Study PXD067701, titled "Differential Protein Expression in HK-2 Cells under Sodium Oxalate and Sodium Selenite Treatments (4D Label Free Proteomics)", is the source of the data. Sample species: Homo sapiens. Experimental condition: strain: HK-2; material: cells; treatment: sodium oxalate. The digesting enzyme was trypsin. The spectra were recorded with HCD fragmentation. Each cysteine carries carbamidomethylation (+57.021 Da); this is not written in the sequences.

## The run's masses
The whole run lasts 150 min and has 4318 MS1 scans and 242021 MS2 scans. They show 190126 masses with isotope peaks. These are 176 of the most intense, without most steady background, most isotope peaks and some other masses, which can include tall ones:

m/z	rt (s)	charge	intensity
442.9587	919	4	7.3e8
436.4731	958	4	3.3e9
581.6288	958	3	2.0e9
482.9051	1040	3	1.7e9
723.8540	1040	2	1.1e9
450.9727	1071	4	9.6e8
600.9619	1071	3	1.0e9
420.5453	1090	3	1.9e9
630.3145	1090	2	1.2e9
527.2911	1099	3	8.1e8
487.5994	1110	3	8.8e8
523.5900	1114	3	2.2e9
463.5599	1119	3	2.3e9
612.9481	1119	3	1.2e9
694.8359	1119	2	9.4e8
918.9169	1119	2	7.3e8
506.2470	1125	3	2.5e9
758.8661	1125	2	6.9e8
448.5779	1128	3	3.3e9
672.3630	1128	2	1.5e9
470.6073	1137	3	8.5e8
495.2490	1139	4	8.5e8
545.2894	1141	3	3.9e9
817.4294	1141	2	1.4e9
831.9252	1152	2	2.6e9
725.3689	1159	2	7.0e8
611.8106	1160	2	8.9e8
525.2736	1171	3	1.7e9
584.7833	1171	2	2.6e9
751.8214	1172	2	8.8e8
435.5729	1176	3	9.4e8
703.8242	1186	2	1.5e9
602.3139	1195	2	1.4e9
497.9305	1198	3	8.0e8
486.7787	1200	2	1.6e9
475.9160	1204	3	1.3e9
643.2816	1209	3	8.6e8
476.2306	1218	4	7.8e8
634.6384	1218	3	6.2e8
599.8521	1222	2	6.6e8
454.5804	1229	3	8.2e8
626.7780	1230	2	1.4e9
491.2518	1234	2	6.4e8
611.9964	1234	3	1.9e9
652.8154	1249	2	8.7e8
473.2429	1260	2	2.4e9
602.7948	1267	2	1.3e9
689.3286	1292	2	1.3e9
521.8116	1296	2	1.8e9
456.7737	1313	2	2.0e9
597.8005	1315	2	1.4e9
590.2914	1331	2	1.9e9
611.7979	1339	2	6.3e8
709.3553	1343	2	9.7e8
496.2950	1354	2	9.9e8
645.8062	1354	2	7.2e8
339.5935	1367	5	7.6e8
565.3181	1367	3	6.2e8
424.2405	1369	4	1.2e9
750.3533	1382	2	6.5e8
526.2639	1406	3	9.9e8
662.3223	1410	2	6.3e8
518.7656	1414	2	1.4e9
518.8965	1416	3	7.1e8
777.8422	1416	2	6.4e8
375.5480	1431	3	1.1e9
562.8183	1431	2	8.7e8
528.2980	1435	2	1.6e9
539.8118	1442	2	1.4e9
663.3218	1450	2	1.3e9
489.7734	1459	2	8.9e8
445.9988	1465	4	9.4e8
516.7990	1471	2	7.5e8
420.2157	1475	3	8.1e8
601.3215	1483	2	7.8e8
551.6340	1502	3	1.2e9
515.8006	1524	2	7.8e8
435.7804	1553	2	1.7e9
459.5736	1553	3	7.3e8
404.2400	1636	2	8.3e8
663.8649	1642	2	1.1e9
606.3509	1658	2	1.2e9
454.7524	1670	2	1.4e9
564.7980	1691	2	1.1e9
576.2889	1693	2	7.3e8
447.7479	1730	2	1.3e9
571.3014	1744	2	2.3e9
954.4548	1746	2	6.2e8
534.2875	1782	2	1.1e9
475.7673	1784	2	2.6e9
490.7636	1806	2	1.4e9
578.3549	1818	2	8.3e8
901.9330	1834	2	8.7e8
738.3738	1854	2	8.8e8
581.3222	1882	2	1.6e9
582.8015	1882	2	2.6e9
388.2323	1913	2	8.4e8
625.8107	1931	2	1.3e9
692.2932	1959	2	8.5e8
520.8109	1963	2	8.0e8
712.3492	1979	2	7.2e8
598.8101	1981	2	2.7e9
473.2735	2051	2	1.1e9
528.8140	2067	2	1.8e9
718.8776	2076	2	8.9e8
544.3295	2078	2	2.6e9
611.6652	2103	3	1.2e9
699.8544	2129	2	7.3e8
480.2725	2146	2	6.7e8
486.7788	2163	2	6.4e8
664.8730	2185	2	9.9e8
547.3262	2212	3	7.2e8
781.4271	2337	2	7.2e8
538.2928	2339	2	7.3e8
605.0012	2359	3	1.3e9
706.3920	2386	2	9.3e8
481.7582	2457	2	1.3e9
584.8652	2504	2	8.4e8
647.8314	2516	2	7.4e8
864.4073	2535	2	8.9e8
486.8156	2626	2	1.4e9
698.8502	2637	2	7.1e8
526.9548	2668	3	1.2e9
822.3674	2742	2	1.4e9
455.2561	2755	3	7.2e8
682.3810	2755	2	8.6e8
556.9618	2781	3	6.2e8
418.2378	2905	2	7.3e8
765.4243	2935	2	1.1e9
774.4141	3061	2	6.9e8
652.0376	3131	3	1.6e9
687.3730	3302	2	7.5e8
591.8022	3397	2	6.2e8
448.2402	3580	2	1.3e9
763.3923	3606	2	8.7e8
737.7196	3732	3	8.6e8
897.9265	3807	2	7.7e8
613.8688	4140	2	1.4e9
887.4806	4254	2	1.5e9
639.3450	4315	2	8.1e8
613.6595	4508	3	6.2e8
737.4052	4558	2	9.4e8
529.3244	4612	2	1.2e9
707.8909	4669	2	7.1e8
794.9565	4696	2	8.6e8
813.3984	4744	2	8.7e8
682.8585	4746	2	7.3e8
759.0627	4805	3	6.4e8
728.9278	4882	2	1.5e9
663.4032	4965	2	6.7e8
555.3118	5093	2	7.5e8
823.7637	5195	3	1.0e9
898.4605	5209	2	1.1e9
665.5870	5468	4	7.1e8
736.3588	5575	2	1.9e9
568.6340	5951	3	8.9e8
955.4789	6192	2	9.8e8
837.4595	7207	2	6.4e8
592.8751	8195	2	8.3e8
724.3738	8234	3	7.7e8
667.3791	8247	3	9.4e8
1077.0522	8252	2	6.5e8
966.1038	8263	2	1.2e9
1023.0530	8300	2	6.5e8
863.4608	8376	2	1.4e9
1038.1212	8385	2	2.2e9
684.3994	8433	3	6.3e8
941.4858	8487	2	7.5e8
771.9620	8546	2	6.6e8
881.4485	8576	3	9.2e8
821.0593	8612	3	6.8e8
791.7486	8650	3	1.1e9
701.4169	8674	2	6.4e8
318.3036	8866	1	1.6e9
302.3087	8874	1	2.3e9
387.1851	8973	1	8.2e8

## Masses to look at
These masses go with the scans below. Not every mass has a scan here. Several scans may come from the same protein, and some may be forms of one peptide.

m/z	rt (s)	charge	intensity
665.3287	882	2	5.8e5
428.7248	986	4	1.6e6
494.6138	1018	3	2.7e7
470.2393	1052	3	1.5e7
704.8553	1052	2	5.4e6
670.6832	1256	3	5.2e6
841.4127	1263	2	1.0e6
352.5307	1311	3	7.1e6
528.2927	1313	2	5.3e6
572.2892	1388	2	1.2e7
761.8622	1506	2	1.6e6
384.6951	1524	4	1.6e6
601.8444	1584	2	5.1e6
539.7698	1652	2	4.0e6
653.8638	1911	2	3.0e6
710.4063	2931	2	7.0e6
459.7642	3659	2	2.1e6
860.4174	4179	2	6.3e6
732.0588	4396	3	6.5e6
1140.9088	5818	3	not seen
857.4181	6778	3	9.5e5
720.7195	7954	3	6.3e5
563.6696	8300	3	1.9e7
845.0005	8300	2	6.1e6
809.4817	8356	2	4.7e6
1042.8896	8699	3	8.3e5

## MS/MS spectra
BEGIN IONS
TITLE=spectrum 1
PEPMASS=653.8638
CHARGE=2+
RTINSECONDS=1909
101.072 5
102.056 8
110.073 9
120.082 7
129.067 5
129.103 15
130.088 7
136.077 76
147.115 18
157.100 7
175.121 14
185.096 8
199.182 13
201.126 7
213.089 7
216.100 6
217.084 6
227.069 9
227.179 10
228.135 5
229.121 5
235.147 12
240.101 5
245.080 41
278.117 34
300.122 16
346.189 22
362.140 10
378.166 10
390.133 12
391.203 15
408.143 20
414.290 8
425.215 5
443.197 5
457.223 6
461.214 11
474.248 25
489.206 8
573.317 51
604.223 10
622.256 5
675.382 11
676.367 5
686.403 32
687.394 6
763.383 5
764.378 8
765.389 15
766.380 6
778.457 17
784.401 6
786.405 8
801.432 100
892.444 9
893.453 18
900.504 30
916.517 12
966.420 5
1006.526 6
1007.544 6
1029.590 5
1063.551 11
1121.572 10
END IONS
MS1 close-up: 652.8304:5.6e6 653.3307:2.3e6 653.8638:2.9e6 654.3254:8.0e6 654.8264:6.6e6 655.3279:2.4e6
Top candidate: YNLLQSSSPAVK
Estimated probability: 0.65
Protein: Coatomer subunit beta (COPB1, P53618), if the peptide is right
Labelled peaks: imm(Q) at 101.07, y1-H2O at 129.10, y1-NH3 at 130.09, imm(Y) at 136.08, y1 at 147.12, b2 at 278.12, b3 at 391.20, y7 at 675.38, y8-NH3 at 786.41, b8 at 893.45, y9 at 916.52, y10 at 1029.59

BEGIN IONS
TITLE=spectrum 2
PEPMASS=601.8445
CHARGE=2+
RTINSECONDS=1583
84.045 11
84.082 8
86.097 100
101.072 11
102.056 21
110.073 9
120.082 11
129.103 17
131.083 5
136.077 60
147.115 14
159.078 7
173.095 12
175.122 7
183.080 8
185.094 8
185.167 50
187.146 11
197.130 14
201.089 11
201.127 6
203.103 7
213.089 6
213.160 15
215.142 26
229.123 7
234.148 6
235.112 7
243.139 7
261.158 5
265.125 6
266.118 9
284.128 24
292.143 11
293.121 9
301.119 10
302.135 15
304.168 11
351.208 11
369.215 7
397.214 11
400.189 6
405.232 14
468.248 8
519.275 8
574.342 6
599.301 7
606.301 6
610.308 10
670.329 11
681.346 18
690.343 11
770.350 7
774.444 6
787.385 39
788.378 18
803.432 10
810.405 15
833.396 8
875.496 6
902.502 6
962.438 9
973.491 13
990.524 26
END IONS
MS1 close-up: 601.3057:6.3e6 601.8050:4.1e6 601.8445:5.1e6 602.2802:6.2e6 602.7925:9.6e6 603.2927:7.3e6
Top candidate: LVDTTVELANK
Estimated probability: 0.80
Protein: Splicing factor 3B subunit 1 (SF3B1, O75533), if the peptide is right
Labelled peaks: imm(E-H2O) at 84.05, imm(K-NH3) at 84.08, imm(L/I) at 86.10, imm(E) at 102.06, y1-H2O at 129.10, y1 at 147.12, a2 at 185.17, b2 at 213.16, y2 at 261.16, y7 at 774.44, y8 at 875.50, y9-NH3 at 973.49, y9 at 990.52

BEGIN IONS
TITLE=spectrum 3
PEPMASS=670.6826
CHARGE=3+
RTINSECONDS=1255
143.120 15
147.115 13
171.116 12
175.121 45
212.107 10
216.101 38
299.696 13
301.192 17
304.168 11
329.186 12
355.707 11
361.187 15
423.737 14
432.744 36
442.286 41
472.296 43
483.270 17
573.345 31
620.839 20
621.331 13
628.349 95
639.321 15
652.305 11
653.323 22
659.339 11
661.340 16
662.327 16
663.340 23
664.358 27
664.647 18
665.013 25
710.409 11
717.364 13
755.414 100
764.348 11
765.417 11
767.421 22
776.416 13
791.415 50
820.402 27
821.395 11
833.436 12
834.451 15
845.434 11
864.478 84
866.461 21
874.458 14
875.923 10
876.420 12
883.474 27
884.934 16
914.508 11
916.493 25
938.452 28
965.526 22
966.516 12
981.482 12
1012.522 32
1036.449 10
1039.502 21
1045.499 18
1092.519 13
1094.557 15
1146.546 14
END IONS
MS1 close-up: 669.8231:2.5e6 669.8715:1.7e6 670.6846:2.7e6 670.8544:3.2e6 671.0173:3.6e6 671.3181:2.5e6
Top candidate: KLSSWDQAETPGHTPSLR
Estimated probability: 0.99
Protein: Splicing factor 3B subunit 1 (SF3B1, O75533)
Labelled peaks: y1 at 175.12, y6²⁺ at 355.71, y8-H2O²⁺ at 423.74, y8²⁺ at 432.74, y4 at 472.30, y9²⁺ at 483.27, y5 at 573.35, prec-NH3³⁺ at 665.01, y6 at 710.41, b6 at 717.36, y7 at 767.42, b7 at 845.43, y8 at 864.48, y16-H2O²⁺ at 875.92, y16-NH3²⁺ at 876.42, y16²⁺ at 884.93, y9 at 965.53, b9 at 1045.50, y10 at 1094.56, b10 at 1146.55

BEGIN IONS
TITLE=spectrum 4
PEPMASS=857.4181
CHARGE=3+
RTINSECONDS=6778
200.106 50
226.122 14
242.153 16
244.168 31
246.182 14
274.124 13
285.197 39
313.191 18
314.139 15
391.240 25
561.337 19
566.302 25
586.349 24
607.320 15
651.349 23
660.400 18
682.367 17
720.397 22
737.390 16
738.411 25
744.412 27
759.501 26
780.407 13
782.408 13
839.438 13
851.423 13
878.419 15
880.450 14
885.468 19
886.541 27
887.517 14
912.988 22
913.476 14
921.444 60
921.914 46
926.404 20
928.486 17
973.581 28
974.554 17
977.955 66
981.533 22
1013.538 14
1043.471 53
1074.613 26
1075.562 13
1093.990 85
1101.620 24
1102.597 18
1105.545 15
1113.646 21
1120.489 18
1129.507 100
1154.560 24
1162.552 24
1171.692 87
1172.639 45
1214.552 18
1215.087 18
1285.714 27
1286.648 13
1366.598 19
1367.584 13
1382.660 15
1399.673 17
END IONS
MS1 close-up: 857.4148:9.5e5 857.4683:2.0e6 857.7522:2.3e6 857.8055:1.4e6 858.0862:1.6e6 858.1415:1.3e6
Top candidate: AAGLATMISTMRPDIDNMDEYVR
Estimated probability: 0.90
Protein: Splicing factor 3B subunit 1 (SF3B1, O75533)
Labelled peaks: b3 at 200.11, b4 at 313.19, y4 at 566.30, b13²⁺ at 651.35, y7 at 926.40, y16²⁺ at 977.96, y17²⁺ at 1043.47, y18²⁺ at 1093.99, y19-H2O²⁺ at 1120.49, y19²⁺ at 1129.51, y21²⁺ at 1214.55, y11 at 1366.60, b14-NH3 at 1399.67

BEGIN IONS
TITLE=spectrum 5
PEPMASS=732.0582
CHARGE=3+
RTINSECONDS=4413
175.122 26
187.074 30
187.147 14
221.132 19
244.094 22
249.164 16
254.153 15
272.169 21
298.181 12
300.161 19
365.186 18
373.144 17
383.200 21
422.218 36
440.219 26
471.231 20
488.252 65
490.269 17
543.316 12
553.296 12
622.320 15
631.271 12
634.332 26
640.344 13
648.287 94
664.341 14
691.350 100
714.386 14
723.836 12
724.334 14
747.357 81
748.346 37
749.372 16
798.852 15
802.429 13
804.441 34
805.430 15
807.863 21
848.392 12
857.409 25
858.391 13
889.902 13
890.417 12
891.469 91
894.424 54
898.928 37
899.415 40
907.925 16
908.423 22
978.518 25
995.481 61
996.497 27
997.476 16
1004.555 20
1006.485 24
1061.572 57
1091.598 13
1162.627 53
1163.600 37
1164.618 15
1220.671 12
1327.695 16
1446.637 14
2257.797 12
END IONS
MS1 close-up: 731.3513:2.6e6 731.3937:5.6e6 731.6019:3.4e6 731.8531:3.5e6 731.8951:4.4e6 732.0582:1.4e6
Top candidate: IYNSIYIGSQDALIAHYPR
Estimated probability: 0.60
Protein: Splicing factor 3B subunit 1 (SF3B1, O75533), if the peptide is right
Labelled peaks: y1 at 175.12, a2 at 249.16, y14²⁺ at 802.43, y12 at 1327.70

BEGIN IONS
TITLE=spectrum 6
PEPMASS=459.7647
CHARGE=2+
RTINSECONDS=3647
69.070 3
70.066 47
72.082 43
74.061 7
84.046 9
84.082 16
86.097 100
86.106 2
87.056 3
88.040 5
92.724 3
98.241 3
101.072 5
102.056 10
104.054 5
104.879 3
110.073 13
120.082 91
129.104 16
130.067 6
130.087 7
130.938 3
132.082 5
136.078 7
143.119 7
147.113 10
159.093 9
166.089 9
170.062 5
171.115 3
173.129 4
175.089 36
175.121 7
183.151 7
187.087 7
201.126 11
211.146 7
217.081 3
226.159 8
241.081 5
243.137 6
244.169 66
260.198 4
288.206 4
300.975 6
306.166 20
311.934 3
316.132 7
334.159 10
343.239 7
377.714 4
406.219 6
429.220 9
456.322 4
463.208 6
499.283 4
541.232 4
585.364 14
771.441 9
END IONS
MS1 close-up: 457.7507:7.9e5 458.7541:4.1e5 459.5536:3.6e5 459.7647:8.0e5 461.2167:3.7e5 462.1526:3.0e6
Top candidate: FWEIVPK
Estimated probability: 0.99
Protein: Coatomer subunit beta (COPB1, P53618)
Labelled peaks: imm(P) at 70.07, imm(V) at 72.08, imm(E-H2O) at 84.05, imm(K-NH3) at 84.08, imm(L/I) at 86.10, imm(E) at 102.06, imm(F) at 120.08, y1-H2O at 129.10, y1-NH3 at 130.09, y1 at 147.11, imm(W) at 159.09, y2-H2O at 226.16, internal EI at 243.14, y2 at 244.17, a2 at 306.17, internal WE at 316.13, b2 at 334.16, y3 at 343.24, y6-NH3²⁺ at 377.71, internal WEI at 429.22, y4 at 456.32, b3 at 463.21, y5 at 585.36, y6 at 771.44

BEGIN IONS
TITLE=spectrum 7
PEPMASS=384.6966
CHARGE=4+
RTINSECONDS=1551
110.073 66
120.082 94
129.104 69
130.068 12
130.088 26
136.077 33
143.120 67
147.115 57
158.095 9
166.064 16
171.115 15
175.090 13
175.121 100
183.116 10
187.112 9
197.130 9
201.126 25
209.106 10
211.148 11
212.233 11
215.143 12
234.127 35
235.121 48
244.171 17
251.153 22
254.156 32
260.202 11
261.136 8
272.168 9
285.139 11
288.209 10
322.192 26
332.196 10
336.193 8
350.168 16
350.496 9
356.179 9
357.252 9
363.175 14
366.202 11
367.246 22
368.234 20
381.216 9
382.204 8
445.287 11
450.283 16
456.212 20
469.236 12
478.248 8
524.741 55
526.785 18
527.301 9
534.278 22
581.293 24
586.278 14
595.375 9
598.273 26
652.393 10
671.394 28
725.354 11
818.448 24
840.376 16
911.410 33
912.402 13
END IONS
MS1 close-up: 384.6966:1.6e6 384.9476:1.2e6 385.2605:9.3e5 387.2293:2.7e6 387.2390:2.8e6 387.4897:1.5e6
Top candidate: INFLHADCDKFR
Estimated probability: 0.99
Protein: Endoplasmic reticulum resident protein 44 (ERP44, Q9BS26)
Labelled peaks: imm(H) at 110.07, imm(F) at 120.08, y1-NH3 at 158.10, y1 at 175.12, y2 at 322.19, y8³⁺ at 350.17, y5²⁺ at 363.18, y3 at 450.28, y7²⁺ at 456.21, y8²⁺ at 524.74, y9²⁺ at 581.29, y5 at 725.35, y6 at 840.38, y7 at 911.41

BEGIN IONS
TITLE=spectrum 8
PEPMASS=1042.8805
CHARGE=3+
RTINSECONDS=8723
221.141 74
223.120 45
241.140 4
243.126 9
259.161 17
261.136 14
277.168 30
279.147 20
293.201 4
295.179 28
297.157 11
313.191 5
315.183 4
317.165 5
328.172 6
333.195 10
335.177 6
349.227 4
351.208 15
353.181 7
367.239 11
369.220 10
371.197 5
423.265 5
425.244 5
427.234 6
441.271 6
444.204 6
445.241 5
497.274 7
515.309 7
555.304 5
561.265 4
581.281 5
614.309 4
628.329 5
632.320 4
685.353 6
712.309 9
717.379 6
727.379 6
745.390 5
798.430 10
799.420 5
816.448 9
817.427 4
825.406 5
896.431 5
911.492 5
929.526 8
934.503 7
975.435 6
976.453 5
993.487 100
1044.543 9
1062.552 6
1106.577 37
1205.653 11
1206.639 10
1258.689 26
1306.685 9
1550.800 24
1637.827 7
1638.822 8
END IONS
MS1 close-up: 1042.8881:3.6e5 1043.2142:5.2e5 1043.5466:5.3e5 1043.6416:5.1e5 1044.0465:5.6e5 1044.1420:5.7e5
Top candidate: VCTTVAIAIVAETCSPFTVLPALMNEYR
Estimated probability: 0.99
Protein: Splicing factor 3B subunit 1 (SF3B1, O75533)
Labelled peaks: b5 at 561.27, b6-H2O at 614.31, b6 at 632.32, y5 at 712.31, y12²⁺ at 727.38, b7 at 745.39, b8-H2O at 798.43, y6 at 825.41, y7 at 896.43, b9-H2O at 911.49, b9 at 929.53, y8-NH3 at 976.45, y8 at 993.49, y9 at 1106.58, y10 at 1205.65, y11 at 1306.69, y13 at 1550.80, y14 at 1637.83, y14+i at 1638.82

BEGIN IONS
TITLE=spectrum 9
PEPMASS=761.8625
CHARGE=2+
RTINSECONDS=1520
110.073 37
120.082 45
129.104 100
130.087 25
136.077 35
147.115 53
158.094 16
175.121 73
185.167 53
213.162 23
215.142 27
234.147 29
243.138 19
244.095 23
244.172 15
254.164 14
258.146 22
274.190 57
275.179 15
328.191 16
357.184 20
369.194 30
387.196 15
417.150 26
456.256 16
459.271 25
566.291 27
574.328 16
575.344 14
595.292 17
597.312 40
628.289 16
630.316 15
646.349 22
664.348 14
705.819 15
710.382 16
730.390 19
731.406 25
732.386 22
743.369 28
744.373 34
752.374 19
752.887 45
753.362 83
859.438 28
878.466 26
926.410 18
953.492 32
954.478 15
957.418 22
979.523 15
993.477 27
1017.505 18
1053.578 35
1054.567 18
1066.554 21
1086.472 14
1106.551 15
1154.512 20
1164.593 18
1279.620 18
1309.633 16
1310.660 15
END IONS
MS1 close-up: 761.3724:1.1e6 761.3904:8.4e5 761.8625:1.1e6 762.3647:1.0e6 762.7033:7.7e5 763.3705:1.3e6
Top candidate: RPDIDNMDEYVR
Estimated probability: 0.99
Protein: Splicing factor 3B subunit 1 (SF3B1, O75533)
Labelled peaks: imm(Y) at 136.08, y1-NH3 at 158.09, y1 at 175.12, b2 at 254.16, y2 at 274.19, b3 at 369.19, y4 at 566.29, b5 at 597.31, y7 at 926.41, b8 at 957.42, b9 at 1086.47, y9 at 1154.51

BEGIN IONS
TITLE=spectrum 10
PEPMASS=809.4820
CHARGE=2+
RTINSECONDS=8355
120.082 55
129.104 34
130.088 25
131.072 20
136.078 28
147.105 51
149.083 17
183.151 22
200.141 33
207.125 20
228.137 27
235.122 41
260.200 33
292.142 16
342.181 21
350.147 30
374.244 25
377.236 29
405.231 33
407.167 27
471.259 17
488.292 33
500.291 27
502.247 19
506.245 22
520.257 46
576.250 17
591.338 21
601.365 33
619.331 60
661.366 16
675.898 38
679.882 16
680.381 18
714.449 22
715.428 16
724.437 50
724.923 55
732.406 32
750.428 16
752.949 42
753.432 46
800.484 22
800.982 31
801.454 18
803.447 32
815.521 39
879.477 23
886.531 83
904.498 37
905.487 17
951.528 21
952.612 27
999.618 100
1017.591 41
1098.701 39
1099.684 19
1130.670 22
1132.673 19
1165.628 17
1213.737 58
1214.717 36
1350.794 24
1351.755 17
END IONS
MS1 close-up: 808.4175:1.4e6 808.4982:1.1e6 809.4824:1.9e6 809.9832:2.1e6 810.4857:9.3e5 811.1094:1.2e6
Top candidate: IGPHDVLATLLNNLK
Estimated probability: 0.99
Protein: Splicing factor 3B subunit 1 (SF3B1, O75533)
Labelled peaks: y1-H2O at 129.10, y1-NH3 at 130.09, internal LN-CO at 200.14, internal PH-CO at 207.13, internal LN at 228.14, internal PH at 235.12, y2 at 260.20, internal GPH at 292.14, internal LNN at 342.18, internal PHD at 350.15, y3 at 374.24, a4 at 377.24, b4 at 405.23, y4-NH3 at 471.26, y4 at 488.29, b10-H2O²⁺ at 500.29, b5-H2O at 502.25, b5 at 520.26, y5 at 601.37, b6 at 619.33, y12²⁺ at 675.90, b13²⁺ at 679.88, b13²⁺+i at 680.38, y6 at 714.45, y13-H2O²⁺ at 715.43, y13²⁺ at 724.44, b7 at 732.41, y14²⁺ at 752.95, prec-H2O²⁺ at 800.48, prec-H2O²⁺+i at 800.98, b8 at 803.45, y7 at 815.52, y8 at 886.53, b9 at 904.50, y9 at 999.62, b10 at 1017.59, y10 at 1098.70, b11 at 1130.67, y11 at 1213.74, y12 at 1350.79

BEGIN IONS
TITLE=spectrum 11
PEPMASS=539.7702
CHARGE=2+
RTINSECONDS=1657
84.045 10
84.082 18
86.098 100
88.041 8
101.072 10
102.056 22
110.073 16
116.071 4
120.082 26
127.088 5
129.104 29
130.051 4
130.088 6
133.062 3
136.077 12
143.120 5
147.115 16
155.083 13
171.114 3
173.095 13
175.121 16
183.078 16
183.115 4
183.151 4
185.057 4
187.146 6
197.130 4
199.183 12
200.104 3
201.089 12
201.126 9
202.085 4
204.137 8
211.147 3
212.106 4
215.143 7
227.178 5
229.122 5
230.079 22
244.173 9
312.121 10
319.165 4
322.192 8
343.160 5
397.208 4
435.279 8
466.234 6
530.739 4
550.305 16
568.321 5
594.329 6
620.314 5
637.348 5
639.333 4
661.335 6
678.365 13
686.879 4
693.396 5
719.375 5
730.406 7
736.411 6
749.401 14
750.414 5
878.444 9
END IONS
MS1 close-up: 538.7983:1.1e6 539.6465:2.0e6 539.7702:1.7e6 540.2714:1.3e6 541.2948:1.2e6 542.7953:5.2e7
Top candidate: EAEAQDLFR
Estimated probability: 0.99
Protein: EH domain-containing protein 4 (EHD4, Q9H223)
Labelled peaks: imm(E-H2O) at 84.05, imm(L/I) at 86.10, imm(D) at 88.04, imm(Q) at 101.07, a1 at 102.06, imm(F) at 120.08, a2 at 173.10, y1 at 175.12, b2-H2O at 183.08, internal AQ at 200.10, b2 at 201.09, internal DL-CO at 201.13, internal DL at 229.12, b3-H2O at 312.12, y2 at 322.19, y3 at 435.28, y8-H2O²⁺ at 466.23, y4 at 550.31, y5-NH3 at 661.34, y5 at 678.37, y6 at 749.40, y7 at 878.44

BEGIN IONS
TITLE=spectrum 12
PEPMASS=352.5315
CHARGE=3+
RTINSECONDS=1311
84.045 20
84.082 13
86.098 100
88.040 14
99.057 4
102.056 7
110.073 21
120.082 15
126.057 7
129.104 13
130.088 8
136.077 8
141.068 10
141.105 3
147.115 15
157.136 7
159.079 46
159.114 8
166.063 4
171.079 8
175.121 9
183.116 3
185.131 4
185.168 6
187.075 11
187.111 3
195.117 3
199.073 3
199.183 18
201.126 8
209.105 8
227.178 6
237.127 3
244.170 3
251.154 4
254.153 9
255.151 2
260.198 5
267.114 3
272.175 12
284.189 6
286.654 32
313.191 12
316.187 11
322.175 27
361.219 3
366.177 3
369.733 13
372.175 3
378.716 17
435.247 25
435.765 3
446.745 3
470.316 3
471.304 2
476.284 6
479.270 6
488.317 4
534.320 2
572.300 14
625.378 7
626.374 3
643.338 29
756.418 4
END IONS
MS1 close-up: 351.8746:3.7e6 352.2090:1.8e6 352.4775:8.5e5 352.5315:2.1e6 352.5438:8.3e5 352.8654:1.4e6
Top candidate: DALIAHYPR
Estimated probability: 0.99
Protein: Splicing factor 3B subunit 1 (SF3B1, O75533)
Labelled peaks: imm(L/I) at 86.10, a1 at 88.04, imm(H) at 110.07, imm(Y) at 136.08, internal AL-CO at 157.14, a2 at 159.08, y1 at 175.12, internal AL at 185.13, b2 at 187.08, internal LI-CO at 199.18, internal AH at 209.11, internal LI at 227.18, y2-NH3 at 255.15, y2 at 272.18, y4²⁺ at 286.65, y5²⁺ at 322.18, y6²⁺ at 378.72, y4 at 572.30, y5 at 643.34, y6 at 756.42

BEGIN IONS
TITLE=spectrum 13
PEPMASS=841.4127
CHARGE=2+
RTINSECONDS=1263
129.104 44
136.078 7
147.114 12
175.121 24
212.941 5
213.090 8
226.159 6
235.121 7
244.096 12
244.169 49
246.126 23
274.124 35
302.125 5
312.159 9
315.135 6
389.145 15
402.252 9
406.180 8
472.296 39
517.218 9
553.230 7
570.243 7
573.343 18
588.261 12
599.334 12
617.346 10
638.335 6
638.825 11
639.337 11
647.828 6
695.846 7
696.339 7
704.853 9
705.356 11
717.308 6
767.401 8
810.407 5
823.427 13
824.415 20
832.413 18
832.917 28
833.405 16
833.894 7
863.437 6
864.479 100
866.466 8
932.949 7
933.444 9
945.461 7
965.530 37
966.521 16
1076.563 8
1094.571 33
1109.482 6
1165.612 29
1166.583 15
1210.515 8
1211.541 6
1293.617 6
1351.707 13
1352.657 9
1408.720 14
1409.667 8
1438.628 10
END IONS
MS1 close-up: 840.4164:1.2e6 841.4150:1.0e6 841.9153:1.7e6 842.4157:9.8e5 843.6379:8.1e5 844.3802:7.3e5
Relative to scan 3, this peptide measures about 328.22 Da lighter. The peaks in common include scan 3's y1, y4, y5, y8, y9 and y10. Shifted by that mass: that scan's b6 to 389.15 (b3 here).
Top candidate: SWDQAETPGHTPSLR
Estimated probability: 0.99
Protein: Splicing factor 3B subunit 1 (SF3B1, O75533)
Labelled peaks: y1 at 175.12, internal DQ at 244.10, a2 at 246.13, b2 at 274.12, internal DQA at 315.14, b3 at 389.15, y4 at 472.30, b5-H2O at 570.24, y5 at 573.34, y12-H2O²⁺ at 638.34, y12-NH3²⁺ at 638.83, y13-H2O²⁺ at 695.85, y13-NH3²⁺ at 696.34, y13²⁺ at 704.85, y13²⁺+i at 705.36, prec-H2O²⁺ at 832.41, prec-H2O²⁺+i at 832.92, y8 at 864.48, y9 at 965.53, y10-H2O at 1076.56, y10 at 1094.57, b10 at 1109.48, y11 at 1165.61, b11 at 1210.52

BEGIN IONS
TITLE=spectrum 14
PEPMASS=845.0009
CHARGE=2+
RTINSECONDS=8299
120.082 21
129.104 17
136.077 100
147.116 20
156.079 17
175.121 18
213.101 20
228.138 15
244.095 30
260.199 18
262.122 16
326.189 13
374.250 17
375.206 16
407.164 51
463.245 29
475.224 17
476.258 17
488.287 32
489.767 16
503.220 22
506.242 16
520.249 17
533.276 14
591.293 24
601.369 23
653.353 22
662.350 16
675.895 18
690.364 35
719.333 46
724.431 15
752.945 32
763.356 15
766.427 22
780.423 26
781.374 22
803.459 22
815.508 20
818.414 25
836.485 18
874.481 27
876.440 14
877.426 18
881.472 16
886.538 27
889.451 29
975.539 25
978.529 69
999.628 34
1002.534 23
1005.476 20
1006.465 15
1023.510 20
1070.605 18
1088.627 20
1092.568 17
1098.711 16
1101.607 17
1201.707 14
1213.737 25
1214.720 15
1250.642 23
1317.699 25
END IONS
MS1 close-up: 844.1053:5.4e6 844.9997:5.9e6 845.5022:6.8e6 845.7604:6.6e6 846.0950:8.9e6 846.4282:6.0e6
Relative to scan 10, this peptide measures about 71.04 Da heavier. Recurring here: that scan's y7, y8, y9, y10, y11, y12²⁺, y13²⁺ and y14²⁺. Shifted by that mass: that scan's b4 to 476.26 (b5 here), b5 to 591.29 (b6 here), b6 to 690.36 (b7 here), b7 to 803.46 (b8 here), b8 to 874.48 (b9 here).
Top candidate: AIGPHDVLATLLNNLK
Estimated probability: 0.99
Protein: Splicing factor 3B subunit 1 (SF3B1, O75533)
Labelled peaks: y1-H2O at 129.10, y1 at 147.12, y2 at 260.20, y3 at 374.25, b5 at 476.26, y4 at 488.29, b6 at 591.29, y5 at 601.37, y12²⁺ at 675.90, b7 at 690.36, y13²⁺ at 724.43, y14²⁺ at 752.95, b8 at 803.46, y7 at 815.51, prec-NH3²⁺ at 836.49, b9 at 874.48, y8 at 886.54, b10 at 975.54, y9 at 999.63, b11-H2O at 1070.61, b11 at 1088.63, y10 at 1098.71, b12 at 1201.71, y11 at 1213.74

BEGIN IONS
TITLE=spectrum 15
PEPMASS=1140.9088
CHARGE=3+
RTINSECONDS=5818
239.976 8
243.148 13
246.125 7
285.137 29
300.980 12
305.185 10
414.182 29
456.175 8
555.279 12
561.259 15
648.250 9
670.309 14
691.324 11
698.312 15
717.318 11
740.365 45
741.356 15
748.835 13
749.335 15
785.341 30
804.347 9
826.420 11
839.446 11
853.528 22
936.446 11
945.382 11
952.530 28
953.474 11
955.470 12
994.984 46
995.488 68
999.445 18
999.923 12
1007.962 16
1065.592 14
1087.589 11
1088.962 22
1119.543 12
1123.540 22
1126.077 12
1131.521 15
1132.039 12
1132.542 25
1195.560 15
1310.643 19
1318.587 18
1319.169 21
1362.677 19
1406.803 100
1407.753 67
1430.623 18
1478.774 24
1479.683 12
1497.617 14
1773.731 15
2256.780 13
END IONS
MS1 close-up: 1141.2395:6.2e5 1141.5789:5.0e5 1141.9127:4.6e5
Top candidate: FHEFHSPALEDADFENKPMILLVGQYSTGK
Estimated probability: 0.90
Protein: EH domain-containing protein 4 (EHD4, Q9H223)
Labelled peaks: b2 at 285.14, y3 at 305.19, b3 at 414.18, y5 at 555.28, b4 at 561.26, b12²⁺ at 691.32, b5 at 698.31, y7 at 740.37, b13²⁺ at 748.84, b13²⁺+i at 749.34, b6 at 785.34, y8 at 839.45, y9 at 952.53, b17-NH3²⁺ at 999.45, b17²⁺ at 1007.96, y10 at 1065.59, b10 at 1195.56, y13 at 1406.80

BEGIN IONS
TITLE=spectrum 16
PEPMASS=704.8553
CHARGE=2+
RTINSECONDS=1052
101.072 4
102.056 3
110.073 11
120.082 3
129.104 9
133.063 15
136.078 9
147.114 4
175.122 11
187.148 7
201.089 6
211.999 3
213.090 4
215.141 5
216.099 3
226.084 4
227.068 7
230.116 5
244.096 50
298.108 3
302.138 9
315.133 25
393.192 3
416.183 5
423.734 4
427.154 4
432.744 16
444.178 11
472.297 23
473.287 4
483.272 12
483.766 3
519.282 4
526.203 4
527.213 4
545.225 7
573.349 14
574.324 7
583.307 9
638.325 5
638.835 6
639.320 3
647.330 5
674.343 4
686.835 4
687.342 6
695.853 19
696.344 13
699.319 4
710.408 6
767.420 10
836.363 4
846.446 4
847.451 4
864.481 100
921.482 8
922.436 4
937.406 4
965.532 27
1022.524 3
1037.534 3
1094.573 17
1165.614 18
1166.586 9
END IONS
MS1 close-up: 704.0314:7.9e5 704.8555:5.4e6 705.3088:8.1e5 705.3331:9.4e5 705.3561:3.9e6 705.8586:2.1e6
Against scan 13, the neutral mass is about 273.11 Da lighter. Shared peaks include that scan's y1, y4, y5, y8, y9, y10 and y11. Moved by the same mass: scan 13's b10 to 836.36 (b8 here), b11 to 937.41 (b9 here).
Top candidate: DQAETPGHTPSLR
Estimated probability: 0.99
Protein: Splicing factor 3B subunit 1 (SF3B1, O75533)
Labelled peaks: imm(Q) at 101.07, imm(E) at 102.06, imm(H) at 110.07, y1 at 175.12, internal AE at 201.09, a2 at 216.10, b2-H2O at 226.08, b2-NH3 at 227.07, b2 at 244.10, b3-NH3 at 298.11, internal AET at 302.14, b3 at 315.13, internal TPGH at 393.19, a4 at 416.18, y8-H2O²⁺ at 423.73, b4-NH3 at 427.15, y8²⁺ at 432.74, b4 at 444.18, y4 at 472.30, y9²⁺ at 483.27, b5-H2O at 527.21, b5 at 545.23, y5 at 573.35, y11²⁺ at 583.31, y12-H2O²⁺ at 638.33, y12-NH3²⁺ at 638.84, y12²⁺ at 647.33, prec-H2O²⁺ at 695.85, prec-NH3²⁺ at 696.34, y6 at 710.41, y7 at 767.42, b8 at 836.36, y8-NH3 at 847.45, y8 at 864.48, b9 at 937.41, y9 at 965.53, y10 at 1094.57, y11 at 1165.61

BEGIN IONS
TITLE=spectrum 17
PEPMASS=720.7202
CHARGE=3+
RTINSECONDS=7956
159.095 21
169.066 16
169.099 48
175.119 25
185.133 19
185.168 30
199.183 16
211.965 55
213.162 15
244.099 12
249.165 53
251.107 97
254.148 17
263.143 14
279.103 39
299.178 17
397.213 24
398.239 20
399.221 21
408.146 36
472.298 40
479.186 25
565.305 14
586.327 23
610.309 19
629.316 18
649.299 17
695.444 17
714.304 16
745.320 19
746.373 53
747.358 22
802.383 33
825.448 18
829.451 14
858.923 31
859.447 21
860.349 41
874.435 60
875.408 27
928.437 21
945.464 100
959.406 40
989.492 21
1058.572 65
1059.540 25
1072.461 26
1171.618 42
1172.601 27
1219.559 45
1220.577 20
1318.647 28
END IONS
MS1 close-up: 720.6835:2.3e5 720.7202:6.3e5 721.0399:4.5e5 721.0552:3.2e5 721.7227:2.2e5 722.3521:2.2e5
Top candidate: DYEAIGIQVLLAQCNPTVR
Estimated probability: 0.99
Protein: Sulfate transporter (SLC26A2, P50443)
Labelled peaks: y1 at 175.12, a2 at 251.11, b2 at 279.10, b3 at 408.15, y4 at 472.30, b4 at 479.19, y5 at 586.33, b6 at 649.30, y6 at 746.37, y7 at 874.44, y8-NH3 at 928.44, y8 at 945.46, b9 at 989.49, y9 at 1058.57, y10 at 1171.62

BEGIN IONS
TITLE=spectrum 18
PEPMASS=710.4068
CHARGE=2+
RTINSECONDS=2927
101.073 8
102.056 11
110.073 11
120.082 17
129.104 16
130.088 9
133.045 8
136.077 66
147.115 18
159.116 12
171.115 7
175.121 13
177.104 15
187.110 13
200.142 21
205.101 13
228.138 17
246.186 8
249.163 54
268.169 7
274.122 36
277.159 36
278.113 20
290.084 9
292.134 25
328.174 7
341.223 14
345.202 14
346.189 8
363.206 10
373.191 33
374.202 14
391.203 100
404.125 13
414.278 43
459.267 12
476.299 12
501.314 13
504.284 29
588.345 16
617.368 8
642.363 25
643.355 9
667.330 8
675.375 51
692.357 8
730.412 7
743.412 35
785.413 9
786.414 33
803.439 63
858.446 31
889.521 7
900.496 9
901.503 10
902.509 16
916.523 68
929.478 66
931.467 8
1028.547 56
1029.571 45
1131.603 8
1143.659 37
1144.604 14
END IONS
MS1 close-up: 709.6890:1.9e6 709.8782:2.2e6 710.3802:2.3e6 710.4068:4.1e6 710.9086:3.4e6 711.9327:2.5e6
Top candidate: IYNLLQSSSPAVK
Estimated probability: 0.99
Protein: Coatomer subunit beta (COPB1, P53618)
Labelled peaks: imm(Q) at 101.07, y1-H2O at 129.10, y1-NH3 at 130.09, imm(Y) at 136.08, y1 at 147.12, internal AV at 171.12, internal NL-CO at 200.14, internal NL at 228.14, y2 at 246.19, a2 at 249.16, internal PAV at 268.17, b2 at 277.16, internal NLL at 341.22, a3 at 363.21, b3-H2O at 373.19, b3 at 391.20, y4 at 414.28, y5 at 501.31, b4 at 504.28, y6 at 588.35, b5 at 617.37, y7 at 675.38, y8-NH3 at 786.41, y8 at 803.44, b8-H2O at 901.50, y9 at 916.52, y11 at 1143.66

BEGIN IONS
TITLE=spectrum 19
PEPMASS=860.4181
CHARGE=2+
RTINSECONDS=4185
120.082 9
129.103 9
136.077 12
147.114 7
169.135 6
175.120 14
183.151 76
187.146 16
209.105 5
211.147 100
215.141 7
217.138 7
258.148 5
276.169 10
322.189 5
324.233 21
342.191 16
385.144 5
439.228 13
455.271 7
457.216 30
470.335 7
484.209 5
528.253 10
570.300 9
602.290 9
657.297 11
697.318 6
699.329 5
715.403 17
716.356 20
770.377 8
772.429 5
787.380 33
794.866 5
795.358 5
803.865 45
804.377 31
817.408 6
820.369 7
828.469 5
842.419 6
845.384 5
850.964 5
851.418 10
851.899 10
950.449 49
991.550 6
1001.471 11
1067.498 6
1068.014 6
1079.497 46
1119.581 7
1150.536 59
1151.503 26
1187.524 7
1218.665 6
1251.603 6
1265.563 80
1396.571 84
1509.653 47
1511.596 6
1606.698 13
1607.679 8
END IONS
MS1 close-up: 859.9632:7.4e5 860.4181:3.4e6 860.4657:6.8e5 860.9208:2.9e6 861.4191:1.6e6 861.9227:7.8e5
Top candidate: IPLMDAEYANYYTR
Estimated probability: 0.99
Protein: Splicing factor 3B subunit 1 (SF3B1, O75533)
Labelled peaks: imm(Y) at 136.08, y1 at 175.12, a2 at 183.15, b2 at 211.15, y2 at 276.17, b3 at 324.23, y3 at 439.23, b4 at 455.27, internal PLMD at 457.22, internal PLMDA at 528.25, b5 at 570.30, y4 at 602.29, internal PLMDAE at 657.30, y5 at 716.36, b7 at 770.38, y6 at 787.38, y13-H2O²⁺ at 794.87, y13-NH3²⁺ at 795.36, y13²⁺ at 803.87, prec-H2O²⁺ at 851.42, prec-NH3²⁺ at 851.90, y7 at 950.45, y8 at 1079.50, y9 at 1150.54, y10 at 1265.56, y11 at 1396.57, y12 at 1509.65, y13 at 1606.70

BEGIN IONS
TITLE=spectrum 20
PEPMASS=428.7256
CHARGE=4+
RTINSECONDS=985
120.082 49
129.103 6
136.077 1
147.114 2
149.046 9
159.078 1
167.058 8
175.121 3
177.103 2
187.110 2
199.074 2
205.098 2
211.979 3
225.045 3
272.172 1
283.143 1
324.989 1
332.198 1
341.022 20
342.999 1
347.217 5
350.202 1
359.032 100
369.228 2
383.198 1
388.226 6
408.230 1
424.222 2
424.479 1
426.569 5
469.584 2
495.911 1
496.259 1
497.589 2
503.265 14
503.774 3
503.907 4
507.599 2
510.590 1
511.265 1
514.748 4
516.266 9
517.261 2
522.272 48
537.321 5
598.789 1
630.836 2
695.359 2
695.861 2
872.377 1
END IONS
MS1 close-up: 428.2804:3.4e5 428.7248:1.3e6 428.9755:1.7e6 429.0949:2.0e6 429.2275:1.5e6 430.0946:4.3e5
Top candidate: FGTEDRPTDRPAPPR
Estimated probability: 0.99
Protein: Protein LSM14 homolog B (LSM14B, Q9BX40)
Labelled peaks: imm(F) at 120.08, internal GT at 159.08, y1 at 175.12, a2 at 177.10, b2 at 205.10, y2 at 272.17, y6²⁺ at 347.22, y3 at 369.23, y10³⁺ at 388.23, prec-H2O⁴⁺ at 424.22, y11³⁺ at 426.57, y12³⁺ at 469.58, y13³⁺ at 503.27, y9²⁺ at 503.77, y14³⁺ at 522.27, y5 at 537.32, y11-NH3²⁺ at 630.84, y12-NH3²⁺ at 695.36, y12-NH3²⁺+i at 695.86

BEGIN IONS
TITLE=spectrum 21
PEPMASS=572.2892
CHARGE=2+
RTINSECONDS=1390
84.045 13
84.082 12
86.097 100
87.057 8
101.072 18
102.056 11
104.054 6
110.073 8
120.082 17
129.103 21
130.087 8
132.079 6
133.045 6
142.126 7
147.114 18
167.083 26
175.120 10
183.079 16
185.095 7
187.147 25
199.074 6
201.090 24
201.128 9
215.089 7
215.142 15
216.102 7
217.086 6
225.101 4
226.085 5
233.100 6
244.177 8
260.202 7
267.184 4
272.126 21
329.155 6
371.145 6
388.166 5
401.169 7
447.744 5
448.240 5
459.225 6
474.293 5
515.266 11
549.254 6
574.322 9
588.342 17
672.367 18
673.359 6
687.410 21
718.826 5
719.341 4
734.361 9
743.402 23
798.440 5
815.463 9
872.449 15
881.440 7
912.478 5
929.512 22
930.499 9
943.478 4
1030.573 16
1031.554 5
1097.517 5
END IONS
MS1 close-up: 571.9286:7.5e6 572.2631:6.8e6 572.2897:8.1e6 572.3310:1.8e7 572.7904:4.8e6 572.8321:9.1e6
Top candidate: (+42.01)-SAAEAGGVFHR
Estimated probability: 0.99
Protein: Serine/threonine-protein phosphatase CPPED1 (CPPED1, Q9BRF8)
Labelled peaks: imm(E-H2O) at 84.05, a1 at 102.06, imm(H) at 110.07, imm(F) at 120.08, y1 at 175.12, b2-H2O at 183.08, b2 at 201.09, b3 at 272.13, b4 at 401.17, y6 at 672.37, y7 at 743.40, y8 at 872.45, y9 at 943.48

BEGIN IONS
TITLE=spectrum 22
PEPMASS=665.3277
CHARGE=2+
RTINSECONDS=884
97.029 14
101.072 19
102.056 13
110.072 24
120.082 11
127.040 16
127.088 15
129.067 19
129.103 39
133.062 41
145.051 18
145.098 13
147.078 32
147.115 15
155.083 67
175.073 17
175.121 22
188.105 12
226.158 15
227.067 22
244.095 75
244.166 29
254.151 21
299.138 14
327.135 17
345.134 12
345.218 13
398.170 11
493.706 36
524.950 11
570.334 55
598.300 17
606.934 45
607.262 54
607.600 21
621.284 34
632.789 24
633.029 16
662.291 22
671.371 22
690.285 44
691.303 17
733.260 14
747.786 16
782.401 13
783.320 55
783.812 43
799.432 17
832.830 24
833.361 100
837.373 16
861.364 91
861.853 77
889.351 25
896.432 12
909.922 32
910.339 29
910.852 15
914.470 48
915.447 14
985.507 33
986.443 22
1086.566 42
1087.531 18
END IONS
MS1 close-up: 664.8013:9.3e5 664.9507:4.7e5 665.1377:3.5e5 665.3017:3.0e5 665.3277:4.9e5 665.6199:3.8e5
Top candidate: DQTADQTPGATPK
Estimated probability: 0.99
Protein: Splicing factor 3B subunit 1 (SF3B1, O75533)
Labelled peaks: imm(Q) at 101.07, y1-H2O at 129.10, y1 at 147.12, y2-H2O at 226.16, b2-NH3 at 227.07, b2 at 244.10, y2 at 244.17, b3-H2O at 327.14, b3 at 345.13, y3 at 345.22, b4-H2O at 398.17, y6 at 570.33, y7 at 671.37, y8-NH3 at 782.40, y8 at 799.43, y9-H2O at 896.43, y9 at 914.47, y10 at 985.51, y11 at 1086.57

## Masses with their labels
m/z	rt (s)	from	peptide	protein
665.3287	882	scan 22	DQTADQTPGATPK	SF3B1
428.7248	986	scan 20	FGTEDRPTDRPAPPR	LSM14B
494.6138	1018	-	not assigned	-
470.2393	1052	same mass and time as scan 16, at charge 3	DQAETPGHTPSLR	SF3B1
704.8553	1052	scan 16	DQAETPGHTPSLR	SF3B1
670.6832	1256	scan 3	KLSSWDQAETPGHTPSLR	SF3B1
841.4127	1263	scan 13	SWDQAETPGHTPSLR	SF3B1
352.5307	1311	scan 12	DALIAHYPR	SF3B1
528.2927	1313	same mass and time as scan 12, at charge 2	DALIAHYPR	SF3B1
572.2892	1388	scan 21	(+42.01)-SAAEAGGVFHR	CPPED1
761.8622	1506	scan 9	RPDIDNMDEYVR	SF3B1
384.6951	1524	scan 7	INFLHADCDKFR	ERP44
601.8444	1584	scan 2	LVDTTVELANK (uncertain)	SF3B1, if the peptide is right
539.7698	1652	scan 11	EAEAQDLFR	EHD4
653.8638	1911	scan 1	YNLLQSSSPAVK (uncertain)	COPB1, if the peptide is right
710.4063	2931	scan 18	IYNLLQSSSPAVK	COPB1
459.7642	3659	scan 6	FWEIVPK	COPB1
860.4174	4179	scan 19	IPLMDAEYANYYTR	SF3B1
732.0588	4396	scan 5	IYNSIYIGSQDALIAHYPR (uncertain)	SF3B1, if the peptide is right
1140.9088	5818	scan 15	FHEFHSPALEDADFENKPMILLVGQYSTGK	EHD4
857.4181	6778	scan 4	AAGLATMISTMRPDIDNMDEYVR	SF3B1
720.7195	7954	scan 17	DYEAIGIQVLLAQCNPTVR	SLC26A2
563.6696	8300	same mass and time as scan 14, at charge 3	AIGPHDVLATLLNNLK	SF3B1
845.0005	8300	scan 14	AIGPHDVLATLLNNLK	SF3B1
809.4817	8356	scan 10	IGPHDVLATLLNNLK	SF3B1
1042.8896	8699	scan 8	VCTTVAIAIVAETCSPFTVLPALMNEYR	SF3B1

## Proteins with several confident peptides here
- Scans 3, 4, 8, 9, 10, 12, 13, 14, 16, 19 and 22: 11 peptides of Splicing factor 3B subunit 1 (SF3B1, O75533). These scans cover residues 201-231, 603-625, 754-767, 1087-1102, 1110-1137 and 1278-1286 of its 1304 residues. Scans 2 and 5 may belong here too.
- Scans 6 and 18: 2 peptides of Coatomer subunit beta (COPB1, P53618). These scans cover residues 81-87 and 249-261 of its 953 residues. Scan 1 may belong here too.
- Scans 11 and 15: 2 peptides of EH domain-containing protein 4 (EHD4, Q9H223). These scans cover residues 45-74 and 275-283 of its 541 residues.